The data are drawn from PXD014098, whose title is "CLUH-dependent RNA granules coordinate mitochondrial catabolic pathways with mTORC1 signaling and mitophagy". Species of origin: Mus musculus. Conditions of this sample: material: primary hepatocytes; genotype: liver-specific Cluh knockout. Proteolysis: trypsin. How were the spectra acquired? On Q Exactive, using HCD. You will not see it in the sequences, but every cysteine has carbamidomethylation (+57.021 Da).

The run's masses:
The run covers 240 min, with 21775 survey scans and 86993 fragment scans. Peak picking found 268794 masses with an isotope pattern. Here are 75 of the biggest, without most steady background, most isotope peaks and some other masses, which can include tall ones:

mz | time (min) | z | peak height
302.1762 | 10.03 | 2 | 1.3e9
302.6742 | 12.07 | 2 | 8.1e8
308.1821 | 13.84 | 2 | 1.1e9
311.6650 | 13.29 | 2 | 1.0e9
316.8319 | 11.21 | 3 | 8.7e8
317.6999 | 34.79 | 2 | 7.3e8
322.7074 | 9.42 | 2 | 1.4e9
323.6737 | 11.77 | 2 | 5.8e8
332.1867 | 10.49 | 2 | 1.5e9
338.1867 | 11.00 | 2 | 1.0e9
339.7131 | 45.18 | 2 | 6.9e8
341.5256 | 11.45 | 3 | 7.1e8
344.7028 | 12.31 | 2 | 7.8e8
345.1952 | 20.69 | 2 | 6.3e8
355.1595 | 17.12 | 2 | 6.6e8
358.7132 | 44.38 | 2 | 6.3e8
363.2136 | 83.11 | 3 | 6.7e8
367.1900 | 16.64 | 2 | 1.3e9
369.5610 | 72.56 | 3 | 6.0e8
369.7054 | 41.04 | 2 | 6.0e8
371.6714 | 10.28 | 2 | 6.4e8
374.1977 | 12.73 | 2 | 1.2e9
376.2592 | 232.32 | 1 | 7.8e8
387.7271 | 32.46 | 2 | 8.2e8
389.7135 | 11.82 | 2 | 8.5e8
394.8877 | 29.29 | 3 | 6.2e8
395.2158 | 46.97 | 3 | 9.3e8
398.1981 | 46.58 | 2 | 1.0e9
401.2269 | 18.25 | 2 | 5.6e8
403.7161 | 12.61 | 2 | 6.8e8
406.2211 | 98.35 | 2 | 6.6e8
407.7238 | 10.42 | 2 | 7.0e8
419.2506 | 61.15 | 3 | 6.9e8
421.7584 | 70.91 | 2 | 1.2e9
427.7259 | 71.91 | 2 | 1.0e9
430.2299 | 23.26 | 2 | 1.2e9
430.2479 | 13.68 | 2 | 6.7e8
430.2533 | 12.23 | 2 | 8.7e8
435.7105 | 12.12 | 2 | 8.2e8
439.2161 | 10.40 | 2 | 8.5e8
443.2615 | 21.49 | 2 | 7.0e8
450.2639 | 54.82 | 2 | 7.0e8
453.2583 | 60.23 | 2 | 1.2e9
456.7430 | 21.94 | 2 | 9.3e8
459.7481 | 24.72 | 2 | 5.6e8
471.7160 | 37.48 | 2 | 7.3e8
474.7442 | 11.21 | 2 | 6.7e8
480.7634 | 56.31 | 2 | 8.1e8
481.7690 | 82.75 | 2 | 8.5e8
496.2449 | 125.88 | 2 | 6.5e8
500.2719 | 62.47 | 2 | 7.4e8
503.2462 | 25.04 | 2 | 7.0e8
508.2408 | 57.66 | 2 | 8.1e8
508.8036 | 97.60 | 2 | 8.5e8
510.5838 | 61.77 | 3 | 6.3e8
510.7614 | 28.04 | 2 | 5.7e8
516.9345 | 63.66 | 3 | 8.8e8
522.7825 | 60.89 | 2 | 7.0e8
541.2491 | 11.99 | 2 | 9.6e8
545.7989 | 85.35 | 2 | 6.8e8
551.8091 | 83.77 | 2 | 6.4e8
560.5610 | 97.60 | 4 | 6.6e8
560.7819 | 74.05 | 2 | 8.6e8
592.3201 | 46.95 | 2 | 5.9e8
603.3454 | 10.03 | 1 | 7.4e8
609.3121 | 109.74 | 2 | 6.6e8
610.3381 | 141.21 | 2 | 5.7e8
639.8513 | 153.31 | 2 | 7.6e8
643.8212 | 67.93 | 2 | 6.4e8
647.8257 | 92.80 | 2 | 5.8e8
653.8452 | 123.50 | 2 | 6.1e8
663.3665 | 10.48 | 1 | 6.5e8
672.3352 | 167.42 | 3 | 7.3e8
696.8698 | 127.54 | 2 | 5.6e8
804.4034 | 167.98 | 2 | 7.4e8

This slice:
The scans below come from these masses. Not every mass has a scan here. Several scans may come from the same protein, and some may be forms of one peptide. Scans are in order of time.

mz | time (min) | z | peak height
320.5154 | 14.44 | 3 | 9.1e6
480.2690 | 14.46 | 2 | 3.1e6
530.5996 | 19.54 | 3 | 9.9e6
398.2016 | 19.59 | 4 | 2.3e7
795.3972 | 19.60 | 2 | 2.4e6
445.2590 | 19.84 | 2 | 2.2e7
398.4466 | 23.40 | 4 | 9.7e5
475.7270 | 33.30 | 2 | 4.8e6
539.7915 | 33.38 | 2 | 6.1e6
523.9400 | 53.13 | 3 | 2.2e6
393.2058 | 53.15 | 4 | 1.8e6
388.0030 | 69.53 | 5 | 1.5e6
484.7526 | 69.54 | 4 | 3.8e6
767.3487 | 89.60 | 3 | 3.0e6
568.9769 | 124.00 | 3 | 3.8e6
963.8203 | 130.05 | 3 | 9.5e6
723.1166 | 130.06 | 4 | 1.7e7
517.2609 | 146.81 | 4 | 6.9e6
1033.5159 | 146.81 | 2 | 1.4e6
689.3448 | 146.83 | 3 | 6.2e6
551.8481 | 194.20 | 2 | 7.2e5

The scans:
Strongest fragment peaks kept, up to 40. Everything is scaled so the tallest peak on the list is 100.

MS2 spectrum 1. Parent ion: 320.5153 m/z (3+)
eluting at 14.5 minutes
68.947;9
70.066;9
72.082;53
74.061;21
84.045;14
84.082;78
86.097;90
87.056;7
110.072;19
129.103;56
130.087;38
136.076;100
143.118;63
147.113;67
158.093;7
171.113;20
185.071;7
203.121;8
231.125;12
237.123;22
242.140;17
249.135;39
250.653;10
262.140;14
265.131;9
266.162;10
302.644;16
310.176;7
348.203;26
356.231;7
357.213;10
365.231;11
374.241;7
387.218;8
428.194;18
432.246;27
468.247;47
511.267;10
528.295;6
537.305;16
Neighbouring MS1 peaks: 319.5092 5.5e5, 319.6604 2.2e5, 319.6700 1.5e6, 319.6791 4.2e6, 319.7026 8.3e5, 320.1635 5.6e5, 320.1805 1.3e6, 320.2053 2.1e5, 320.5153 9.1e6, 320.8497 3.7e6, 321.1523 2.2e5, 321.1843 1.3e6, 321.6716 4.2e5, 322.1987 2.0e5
Peaks accounted for: 72.082 imm V, 74.061 y1²⁺, 84.082 imm K-NH3, 86.097 imm L/I, 110.072 imm H, 129.103 y1-H2O, 130.087 y1-NH3, 136.076 imm Y, 143.118 int LG-CO, 147.113 y1, 171.113 int LG, 249.135 b2-NH3, 262.140 y2, 266.162 b2, 348.203 b3-NH3, 365.231 b3, 432.246 y4, 511.267 b4-NH3, 528.295 b4
Peptide: KHVYLGDK (almost certain)
Source protein: Integrin alpha-5 (Itga5, P11688)

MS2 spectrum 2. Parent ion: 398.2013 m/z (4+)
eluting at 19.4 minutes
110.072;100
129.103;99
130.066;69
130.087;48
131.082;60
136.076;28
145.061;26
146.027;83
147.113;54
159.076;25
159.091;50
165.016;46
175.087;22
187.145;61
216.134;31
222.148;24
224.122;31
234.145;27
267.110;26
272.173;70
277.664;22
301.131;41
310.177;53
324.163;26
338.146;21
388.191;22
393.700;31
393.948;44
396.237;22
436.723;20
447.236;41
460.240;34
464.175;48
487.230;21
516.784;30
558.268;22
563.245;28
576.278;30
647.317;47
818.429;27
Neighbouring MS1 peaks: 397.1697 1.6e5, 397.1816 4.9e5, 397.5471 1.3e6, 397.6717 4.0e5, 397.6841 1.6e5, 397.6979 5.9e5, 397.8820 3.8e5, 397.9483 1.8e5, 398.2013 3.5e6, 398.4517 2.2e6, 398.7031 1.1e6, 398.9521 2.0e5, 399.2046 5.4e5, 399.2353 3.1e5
Peaks accounted for: 110.072 imm H, 129.103 y1-H2O, 130.087 y1-NH3, 136.076 imm Y, 145.061 int SG, 147.113 y1, 159.091 imm W, 224.122 y3²⁺, 267.110 int EH, 301.131 int HY, 310.177 y2, 324.163 y5²⁺, 338.146 int AEH, 388.191 y7²⁺, 393.700 precursor-H2O⁴⁺, 393.948 precursor-NH3⁴⁺, 436.723 b7²⁺, 447.236 y3, 558.268 y4-H2O, 576.278 y4, 647.317 y5
Peptide: RKWEQSGAAEHYK (almost certain)
Source protein: H-2 class I histocompatibility antigen, D-B alpha chain (H2-D1, P01899)

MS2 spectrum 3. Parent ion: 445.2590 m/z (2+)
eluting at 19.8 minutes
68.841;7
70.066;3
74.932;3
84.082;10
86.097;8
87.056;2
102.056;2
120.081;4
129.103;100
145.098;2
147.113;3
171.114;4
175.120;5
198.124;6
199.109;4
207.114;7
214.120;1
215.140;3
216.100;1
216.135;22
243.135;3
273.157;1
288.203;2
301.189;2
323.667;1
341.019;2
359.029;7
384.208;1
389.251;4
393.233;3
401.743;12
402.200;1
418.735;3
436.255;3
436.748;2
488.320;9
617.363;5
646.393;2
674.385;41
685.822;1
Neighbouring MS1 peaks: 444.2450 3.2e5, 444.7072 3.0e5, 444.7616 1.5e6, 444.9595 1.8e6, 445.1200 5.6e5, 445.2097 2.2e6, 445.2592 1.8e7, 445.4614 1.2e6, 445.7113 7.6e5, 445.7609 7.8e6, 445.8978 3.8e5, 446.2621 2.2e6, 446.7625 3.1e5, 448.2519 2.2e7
Peaks accounted for: 84.082 imm K-NH3, 86.097 imm L/I, 102.056 imm E, 175.120 y1, 198.124 b2-H2O, 199.109 b2-NH3, 215.140 int TL, 216.135 b2, 273.157 b3, 288.203 y2, 389.251 y3, 393.233 y7-NH3²⁺, 401.743 y7²⁺, 402.200 b4, 436.255 precursor-H2O²⁺, 436.748 precursor-NH3²⁺, 488.320 y4, 617.363 y5, 674.385 y6
Peptide: SKGEVTLR (almost certain)
Source protein: H-2 class I histocompatibility antigen, D-B alpha chain (H2-D1, P01899) (or a close relative)

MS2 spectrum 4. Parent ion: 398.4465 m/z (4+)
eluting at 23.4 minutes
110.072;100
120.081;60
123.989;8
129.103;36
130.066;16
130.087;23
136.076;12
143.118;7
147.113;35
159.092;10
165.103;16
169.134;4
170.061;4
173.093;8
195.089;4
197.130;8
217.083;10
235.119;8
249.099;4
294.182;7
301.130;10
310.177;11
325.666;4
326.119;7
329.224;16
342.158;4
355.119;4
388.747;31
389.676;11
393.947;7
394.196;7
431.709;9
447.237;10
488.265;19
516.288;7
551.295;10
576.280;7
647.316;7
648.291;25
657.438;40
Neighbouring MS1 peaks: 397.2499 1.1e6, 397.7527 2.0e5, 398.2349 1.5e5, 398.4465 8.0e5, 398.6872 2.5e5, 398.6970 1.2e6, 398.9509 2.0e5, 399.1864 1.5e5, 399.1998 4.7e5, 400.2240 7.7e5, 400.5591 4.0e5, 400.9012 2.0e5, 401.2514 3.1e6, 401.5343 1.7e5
Compared with scan 2, this peptide measures about 0.98 Da heavier. Recurring here: that scan's y1, y2, y3, y4 and y5.
Peaks accounted for: 110.072 imm H, 129.103 y1-H2O, 130.087 y1-NH3, 136.076 imm Y, 147.113 y1, 159.092 imm W, 310.177 y2, 393.947 precursor-H2O⁴⁺, 394.196 precursor-NH3⁴⁺, 431.709 y8²⁺, 447.237 y3, 576.280 y4, 647.316 y5
Peptide: RKWEQ(deam)SGAAEHYK (highly likely)
Source protein: H-2 class I histocompatibility antigen, D-B alpha chain (H2-D1, P01899)

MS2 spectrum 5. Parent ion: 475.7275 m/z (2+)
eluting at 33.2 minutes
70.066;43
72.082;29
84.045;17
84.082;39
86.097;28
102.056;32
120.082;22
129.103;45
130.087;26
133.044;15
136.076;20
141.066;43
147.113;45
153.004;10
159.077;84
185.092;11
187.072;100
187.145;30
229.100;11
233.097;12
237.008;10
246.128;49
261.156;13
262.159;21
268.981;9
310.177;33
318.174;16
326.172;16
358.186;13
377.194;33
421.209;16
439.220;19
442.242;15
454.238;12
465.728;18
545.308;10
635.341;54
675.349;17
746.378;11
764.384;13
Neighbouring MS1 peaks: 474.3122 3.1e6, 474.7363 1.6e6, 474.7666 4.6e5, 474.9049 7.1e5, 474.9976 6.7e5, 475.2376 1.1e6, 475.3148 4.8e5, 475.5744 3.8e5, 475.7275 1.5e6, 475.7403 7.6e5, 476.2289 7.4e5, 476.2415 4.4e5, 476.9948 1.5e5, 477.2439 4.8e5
Peaks accounted for: 70.066 imm P, 72.082 imm V, 84.045 imm E-H2O, 84.082 imm K-NH3, 102.056 imm E, 129.103 y1-H2O, 130.087 y1-NH3, 136.076 imm Y, 147.113 y1, 159.077 a2, 187.072 b2, 310.177 y2, 318.174 y5²⁺, 326.172 int EPV, 421.209 y3-H2O, 439.220 y3, 635.341 y5, 746.378 y6-H2O, 764.384 y6
Peptide: GEEPVEYK (almost certain)
Source protein: Integrin alpha-5 (Itga5, P11688)

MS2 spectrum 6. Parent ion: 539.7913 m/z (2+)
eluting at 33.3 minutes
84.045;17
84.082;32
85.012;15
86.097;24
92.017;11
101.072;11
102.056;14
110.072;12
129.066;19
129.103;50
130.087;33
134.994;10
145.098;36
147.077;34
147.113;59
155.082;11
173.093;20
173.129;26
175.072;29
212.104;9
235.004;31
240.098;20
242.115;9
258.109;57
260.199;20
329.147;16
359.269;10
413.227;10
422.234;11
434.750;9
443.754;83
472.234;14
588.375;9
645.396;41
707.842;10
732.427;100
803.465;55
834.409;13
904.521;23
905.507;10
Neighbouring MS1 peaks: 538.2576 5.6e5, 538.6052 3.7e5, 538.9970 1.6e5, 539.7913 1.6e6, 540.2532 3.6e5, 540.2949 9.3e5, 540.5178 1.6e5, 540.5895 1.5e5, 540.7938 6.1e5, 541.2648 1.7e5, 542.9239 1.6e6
Peaks accounted for: 84.045 imm Q-NH3, 84.082 imm K-NH3, 86.097 imm L/I, 101.072 imm Q, 129.103 y1-H2O, 130.087 y1-NH3, 145.098 int TA-CO, 147.077 a2, 147.113 y1, 155.082 int TA-H2O, 173.093 int TA, 175.072 b2, 258.109 b3-H2O, 260.199 y2, 329.147 b4-H2O, 359.269 y3, 443.754 y9-H2O²⁺, 588.375 y5, 645.396 y6, 732.427 y7, 803.465 y8, 904.521 y9
Peptide: SSTASGTQVLK (almost certain)
Source protein: Integrin alpha-5 (Itga5, P11688)

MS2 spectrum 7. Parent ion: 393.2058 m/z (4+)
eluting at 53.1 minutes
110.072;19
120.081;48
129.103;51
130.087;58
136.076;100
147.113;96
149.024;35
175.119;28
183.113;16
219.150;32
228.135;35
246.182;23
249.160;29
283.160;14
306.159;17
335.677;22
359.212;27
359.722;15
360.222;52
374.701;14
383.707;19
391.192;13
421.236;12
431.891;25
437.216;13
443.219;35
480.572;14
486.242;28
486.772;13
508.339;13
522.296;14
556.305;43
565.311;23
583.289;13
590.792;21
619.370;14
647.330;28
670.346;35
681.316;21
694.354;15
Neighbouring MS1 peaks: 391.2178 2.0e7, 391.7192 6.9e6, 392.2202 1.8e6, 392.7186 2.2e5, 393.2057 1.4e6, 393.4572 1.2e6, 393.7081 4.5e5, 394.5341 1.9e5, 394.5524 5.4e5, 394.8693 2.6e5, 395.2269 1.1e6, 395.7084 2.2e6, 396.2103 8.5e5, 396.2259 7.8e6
Peaks accounted for: 120.081 imm F, 129.103 y1-H2O, 130.087 y1-NH3, 136.076 imm Y, 147.113 y1, 249.160 a2, 283.160 y4²⁺, 391.192 y6²⁺, 431.891 y10³⁺, 486.242 y11³⁺, 565.311 y4, 590.792 y9²⁺, 647.330 y10²⁺, 694.354 y5
Peptide: IYLRNESEFRDK (highly likely)
Source protein: Integrin alpha-5 (Itga5, P11688)

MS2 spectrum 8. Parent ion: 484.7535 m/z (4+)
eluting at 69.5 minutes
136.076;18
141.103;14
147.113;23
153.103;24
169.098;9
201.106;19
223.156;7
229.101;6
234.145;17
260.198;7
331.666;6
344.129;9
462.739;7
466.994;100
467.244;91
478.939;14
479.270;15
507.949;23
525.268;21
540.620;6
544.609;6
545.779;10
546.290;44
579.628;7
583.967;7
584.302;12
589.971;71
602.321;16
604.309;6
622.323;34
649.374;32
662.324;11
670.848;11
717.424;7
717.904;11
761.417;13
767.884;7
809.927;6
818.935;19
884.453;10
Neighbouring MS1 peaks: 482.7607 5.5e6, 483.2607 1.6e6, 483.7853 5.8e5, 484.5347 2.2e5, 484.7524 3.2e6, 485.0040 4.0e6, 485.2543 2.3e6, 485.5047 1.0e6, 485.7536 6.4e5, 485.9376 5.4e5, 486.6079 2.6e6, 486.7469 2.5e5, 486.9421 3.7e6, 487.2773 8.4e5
Peaks accounted for: 136.076 imm Y, 141.103 a2, 147.113 y1, 169.098 b2, 201.106 int PM-CO, 229.101 int PM, 234.145 y2, 331.666 y5²⁺, 344.129 int PMD, 466.994 y16⁴⁺, 467.244 y16⁴⁺ 13C, 478.939 y12³⁺, 479.270 y12³⁺ 13C, 507.949 y13³⁺, 525.268 y4, 546.290 y14³⁺, 589.971 y15³⁺, 622.323 y16³⁺, 649.374 y11²⁺, 662.324 y5, 717.904 y12²⁺, 761.417 y13²⁺, 809.927 y14-H2O²⁺, 818.935 y14²⁺, 884.453 y15²⁺
Peptide: APMDSHGLRPVLHYQSK (almost certain)
Source protein: Integrin alpha-5 (Itga5, P11688)

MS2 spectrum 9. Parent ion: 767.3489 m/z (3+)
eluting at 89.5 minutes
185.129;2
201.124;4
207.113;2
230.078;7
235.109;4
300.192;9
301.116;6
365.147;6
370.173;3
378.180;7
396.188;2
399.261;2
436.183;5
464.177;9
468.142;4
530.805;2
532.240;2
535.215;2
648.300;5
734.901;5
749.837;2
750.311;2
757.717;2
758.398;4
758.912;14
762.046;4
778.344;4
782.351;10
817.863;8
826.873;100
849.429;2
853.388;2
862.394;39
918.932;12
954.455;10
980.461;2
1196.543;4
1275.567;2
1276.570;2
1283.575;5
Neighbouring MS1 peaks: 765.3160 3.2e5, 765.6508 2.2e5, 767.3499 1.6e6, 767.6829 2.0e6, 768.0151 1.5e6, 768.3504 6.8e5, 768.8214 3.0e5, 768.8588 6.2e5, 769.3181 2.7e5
Peaks accounted for: 185.129 int AL, 201.124 y2-NH3, 207.113 int YA-CO, 230.078 b3, 235.109 int YA, 370.173 int PGSQ, 378.180 y3, 436.183 a5, 464.177 b5, 648.300 b7, 749.837 y13²⁺, 778.344 y14²⁺, 817.863 y15-H2O²⁺, 826.873 y15²⁺, 849.429 y7, 853.388 y16-H2O²⁺, 862.394 y16²⁺, 918.932 y17²⁺, 954.455 y18²⁺, 980.461 y8, 1196.543 y10, 1283.575 y11
Peptide: GGDYALAPGSQSSEMSLRDCKA (almost certain)
Source protein: H-2 class I histocompatibility antigen, D-B alpha chain (H2-D1, P01899) (or a close relative)

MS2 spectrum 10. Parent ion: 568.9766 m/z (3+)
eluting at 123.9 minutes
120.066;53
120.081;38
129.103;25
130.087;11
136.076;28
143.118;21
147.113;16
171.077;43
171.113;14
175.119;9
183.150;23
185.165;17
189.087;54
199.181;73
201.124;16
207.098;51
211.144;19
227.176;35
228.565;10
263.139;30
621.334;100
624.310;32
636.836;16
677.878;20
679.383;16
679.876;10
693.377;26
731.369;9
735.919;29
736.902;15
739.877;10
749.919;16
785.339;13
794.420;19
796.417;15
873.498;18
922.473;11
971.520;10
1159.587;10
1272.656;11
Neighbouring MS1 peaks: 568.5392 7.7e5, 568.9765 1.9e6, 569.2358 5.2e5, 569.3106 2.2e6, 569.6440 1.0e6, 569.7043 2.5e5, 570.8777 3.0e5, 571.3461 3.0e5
Peaks accounted for: 136.076 imm Y, 143.118 a2, 171.113 b2, 175.119 y1, 624.310 y6, 794.420 y8, 922.473 y9
Peptide: GLQATQLAQGLGYTGAR (highly likely)
Source protein: Thiosulfate sulfurtransferase (rhodanese)-like domain containing 1 (Tstd1, E9PY03)

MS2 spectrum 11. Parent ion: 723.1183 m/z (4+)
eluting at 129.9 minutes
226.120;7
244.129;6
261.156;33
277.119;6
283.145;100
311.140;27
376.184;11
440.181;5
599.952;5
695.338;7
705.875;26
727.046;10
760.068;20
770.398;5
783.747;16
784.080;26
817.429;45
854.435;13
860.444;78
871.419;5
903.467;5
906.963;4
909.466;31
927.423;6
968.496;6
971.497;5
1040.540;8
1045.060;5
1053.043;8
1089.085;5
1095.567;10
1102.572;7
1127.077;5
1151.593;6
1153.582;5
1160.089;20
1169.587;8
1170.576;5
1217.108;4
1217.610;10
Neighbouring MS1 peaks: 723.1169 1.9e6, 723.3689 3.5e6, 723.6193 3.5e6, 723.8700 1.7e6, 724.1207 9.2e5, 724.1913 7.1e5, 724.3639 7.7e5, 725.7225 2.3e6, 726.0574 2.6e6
Peaks accounted for: 244.129 y2-NH3, 261.156 y2, 277.119 int FE, 283.145 a2, 311.140 b2, 376.184 y3, 440.181 b3, 695.338 y6, 705.875 y12²⁺, 727.046 y19³⁺, 760.068 y20³⁺, 770.398 y13²⁺, 783.747 y21³⁺, 784.080 y21³⁺ 13C, 817.429 y22³⁺, 860.444 y23³⁺, 909.466 y24³⁺, 968.496 y17²⁺
Peptide: YFETAVSRPGLEEPRYISVGYVDNK (almost certain)
Source protein: H-2 class I histocompatibility antigen, D-B alpha chain (H2-D1, P01899)

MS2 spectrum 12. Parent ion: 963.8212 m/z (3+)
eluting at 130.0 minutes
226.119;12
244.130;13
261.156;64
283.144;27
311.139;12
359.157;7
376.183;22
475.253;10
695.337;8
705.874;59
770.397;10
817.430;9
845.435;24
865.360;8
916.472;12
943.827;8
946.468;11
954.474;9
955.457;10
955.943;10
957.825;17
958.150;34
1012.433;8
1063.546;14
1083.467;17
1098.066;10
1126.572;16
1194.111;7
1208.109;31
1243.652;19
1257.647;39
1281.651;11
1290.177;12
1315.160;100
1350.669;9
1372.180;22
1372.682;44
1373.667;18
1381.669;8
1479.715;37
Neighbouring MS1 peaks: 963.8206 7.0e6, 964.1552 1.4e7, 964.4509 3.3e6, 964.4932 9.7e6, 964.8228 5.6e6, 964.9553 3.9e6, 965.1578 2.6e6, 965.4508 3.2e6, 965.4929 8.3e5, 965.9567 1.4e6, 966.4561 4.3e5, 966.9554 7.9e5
The same neutral mass as scan 11, at another charge and at about the same time. The peaks in common include scan 11's b2, y2, y3, y6, y12²⁺, y13²⁺ and y22³⁺.
Peaks accounted for: 244.130 y2-NH3, 261.156 y2, 283.144 a2, 311.139 b2, 359.157 y3-NH3, 376.183 y3, 475.253 y4, 695.337 y6, 705.874 y12²⁺, 770.397 y13²⁺, 817.430 y22³⁺, 954.474 b8, 957.825 precursor-H2O³⁺, 958.150 precursor-NH3³⁺, 1098.066 b19²⁺, 1126.572 b20²⁺, 1208.109 b21²⁺, 1257.647 b22²⁺, 1281.651 y23-NH3²⁺, 1290.177 y23²⁺, 1315.160 b23²⁺, 1350.669 b12, 1372.180 b24²⁺, 1372.682 b24²⁺ 13C, 1479.715 b13
Peptide: YFETAVSRPGLEEPRYISVGYVDNK (highly likely)
Source protein: H-2 class I histocompatibility antigen, D-B alpha chain (H2-D1, P01899)

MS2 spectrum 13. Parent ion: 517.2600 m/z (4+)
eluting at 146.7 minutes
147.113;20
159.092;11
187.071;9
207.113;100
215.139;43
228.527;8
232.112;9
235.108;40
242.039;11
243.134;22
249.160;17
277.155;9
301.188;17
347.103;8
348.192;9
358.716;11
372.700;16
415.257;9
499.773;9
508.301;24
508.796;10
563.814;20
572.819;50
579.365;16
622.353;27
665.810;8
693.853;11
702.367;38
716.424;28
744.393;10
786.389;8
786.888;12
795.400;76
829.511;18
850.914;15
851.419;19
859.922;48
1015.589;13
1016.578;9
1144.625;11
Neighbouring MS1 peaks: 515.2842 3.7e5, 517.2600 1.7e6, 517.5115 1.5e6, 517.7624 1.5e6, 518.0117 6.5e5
Peaks accounted for: 147.113 y1, 159.092 imm W, 187.071 int EG, 207.113 a2, 215.139 int LE-CO, 235.108 b2, 243.134 int LE, 249.160 int YL-CO, 277.155 int YL, 347.103 int GEC, 348.192 b3, 358.716 y5²⁺, 415.257 y6²⁺, 508.301 y7²⁺, 563.814 y8-H2O²⁺, 572.819 y8²⁺, 579.365 y4, 622.353 y9²⁺, 693.853 y10-NH3²⁺, 702.367 y10²⁺, 716.424 y5, 786.389 y12-H2O²⁺, 786.888 y12-NH3²⁺, 795.400 y12²⁺, 829.511 y6, 850.914 y13-H2O²⁺, 851.419 y13-NH3²⁺, 859.922 y13²⁺, 1015.589 y7, 1144.625 y8
Peptide: AYLEGECVEWLHRYLK (almost certain)
Source protein: H-2 class I histocompatibility antigen, D-B alpha chain (H2-D1, P01899) (or a close relative)

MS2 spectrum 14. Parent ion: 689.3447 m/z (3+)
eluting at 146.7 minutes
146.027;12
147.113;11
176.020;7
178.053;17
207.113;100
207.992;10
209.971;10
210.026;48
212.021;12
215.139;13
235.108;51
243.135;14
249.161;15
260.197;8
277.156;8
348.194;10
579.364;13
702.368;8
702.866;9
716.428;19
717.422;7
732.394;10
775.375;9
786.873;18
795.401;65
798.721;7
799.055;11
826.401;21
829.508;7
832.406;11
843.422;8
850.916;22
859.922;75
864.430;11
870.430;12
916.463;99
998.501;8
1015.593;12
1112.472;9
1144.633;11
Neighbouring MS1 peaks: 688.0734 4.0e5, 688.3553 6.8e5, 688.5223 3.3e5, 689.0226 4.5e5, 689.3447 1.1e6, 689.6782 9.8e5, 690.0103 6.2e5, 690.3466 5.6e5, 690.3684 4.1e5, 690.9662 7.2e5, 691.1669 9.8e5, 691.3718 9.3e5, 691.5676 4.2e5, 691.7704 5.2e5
The same neutral mass as scan 13, in a different charge state and at about the same time. Recurring here: that scan's y4, y5, y6, y7, y8, y10²⁺, y12²⁺ and y13²⁺.
Peaks accounted for: 147.113 y1, 207.113 a2, 215.139 int LE-CO, 235.108 b2, 243.135 int LE, 249.161 int YL-CO, 260.197 y2, 277.156 int YL, 348.194 b3, 579.364 y4, 702.368 y10²⁺, 702.866 y10²⁺ 13C, 716.428 y5, 795.401 y12²⁺, 829.508 y6, 850.916 y13-H2O²⁺, 859.922 y13²⁺, 916.463 y14²⁺, 1015.593 y7, 1144.633 y8
Peptide: AYLEGECVEWLHRYLK (almost certain)
Source protein: H-2 class I histocompatibility antigen, D-B alpha chain (H2-D1, P01899) (or a close relative)

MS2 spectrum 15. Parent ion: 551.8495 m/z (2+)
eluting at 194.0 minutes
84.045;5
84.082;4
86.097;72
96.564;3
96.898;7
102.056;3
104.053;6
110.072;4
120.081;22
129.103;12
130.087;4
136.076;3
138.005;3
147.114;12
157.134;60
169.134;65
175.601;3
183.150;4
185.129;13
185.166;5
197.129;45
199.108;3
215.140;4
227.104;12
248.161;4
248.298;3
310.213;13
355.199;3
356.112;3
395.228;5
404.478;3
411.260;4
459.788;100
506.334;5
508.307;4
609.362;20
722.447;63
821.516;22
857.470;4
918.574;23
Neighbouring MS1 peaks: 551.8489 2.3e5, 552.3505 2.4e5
Peaks accounted for: 84.082 imm K-NH3, 86.097 imm L/I, 120.081 imm F, 129.103 y1-H2O, 130.087 y1-NH3, 147.114 y1, 157.134 a2, 169.134 int PV-CO, 185.129 b2, 197.129 int PV, 215.140 int LT, 248.161 y2, 310.213 int LPV, 395.228 y3, 411.260 y7²⁺, 459.788 y8²⁺, 609.362 y5, 722.447 y6, 821.516 y7, 918.574 y8
Peptide: ALPVLTLFTK (almost certain)
Source protein: Glutaredoxin-like protein C5orf63 homolog (Q9CWB7)

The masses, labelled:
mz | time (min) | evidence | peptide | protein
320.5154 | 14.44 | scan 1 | KHVYLGDK | Itga5
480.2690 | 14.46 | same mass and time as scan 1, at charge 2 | KHVYLGDK | Itga5
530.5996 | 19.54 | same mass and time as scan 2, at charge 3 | RKWEQSGAAEHYK | H2-D1
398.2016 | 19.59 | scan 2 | RKWEQSGAAEHYK | H2-D1
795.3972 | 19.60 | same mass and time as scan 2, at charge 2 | RKWEQSGAAEHYK | H2-D1
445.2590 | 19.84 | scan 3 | SKGEVTLR | H2-D1 (or a close relative)
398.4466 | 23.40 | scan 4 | RKWEQ(deam)SGAAEHYK | H2-D1
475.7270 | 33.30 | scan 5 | GEEPVEYK | Itga5
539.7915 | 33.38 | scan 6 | SSTASGTQVLK | Itga5
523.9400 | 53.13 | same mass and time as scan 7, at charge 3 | IYLRNESEFRDK | Itga5
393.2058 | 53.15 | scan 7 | IYLRNESEFRDK | Itga5
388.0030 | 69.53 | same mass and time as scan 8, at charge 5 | APMDSHGLRPVLHYQSK | Itga5
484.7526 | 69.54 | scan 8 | APMDSHGLRPVLHYQSK | Itga5
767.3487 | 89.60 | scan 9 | GGDYALAPGSQSSEMSLRDCKA | H2-D1 (or a close relative)
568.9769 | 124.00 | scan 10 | GLQATQLAQGLGYTGAR | Tstd1
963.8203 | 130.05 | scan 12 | YFETAVSRPGLEEPRYISVGYVDNK | H2-D1
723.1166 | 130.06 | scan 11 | YFETAVSRPGLEEPRYISVGYVDNK | H2-D1
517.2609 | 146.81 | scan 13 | AYLEGECVEWLHRYLK | H2-D1 (or a close relative)
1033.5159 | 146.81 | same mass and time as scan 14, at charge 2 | AYLEGECVEWLHRYLK | H2-D1 (or a close relative)
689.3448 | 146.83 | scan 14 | AYLEGECVEWLHRYLK | H2-D1 (or a close relative)
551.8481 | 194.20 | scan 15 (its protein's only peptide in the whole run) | ALPVLTLFTK | Glutaredoxin-like protein C5orf63 homolog (Q9CWB7) (rests on one peptide)

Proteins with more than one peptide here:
- Scans 1, 5, 6, 7 and 8: 5 peptides of Integrin alpha-5 (Itga5, P11688). These scans cover residues 133-140, 592-603, 619-635, 667-674 and 904-914 of its 1053 residues.
- Scans 2, 3, 4, 9, 11, 12, 13 and 14: 5 peptides of H-2 class I histocompatibility antigen, D-B alpha chain (H2-D1, P01899). These scans cover residues 31-55, 169-197, 219-226 and 341-362 of its 362 residues. 3 of the peptides could also come from a close relative.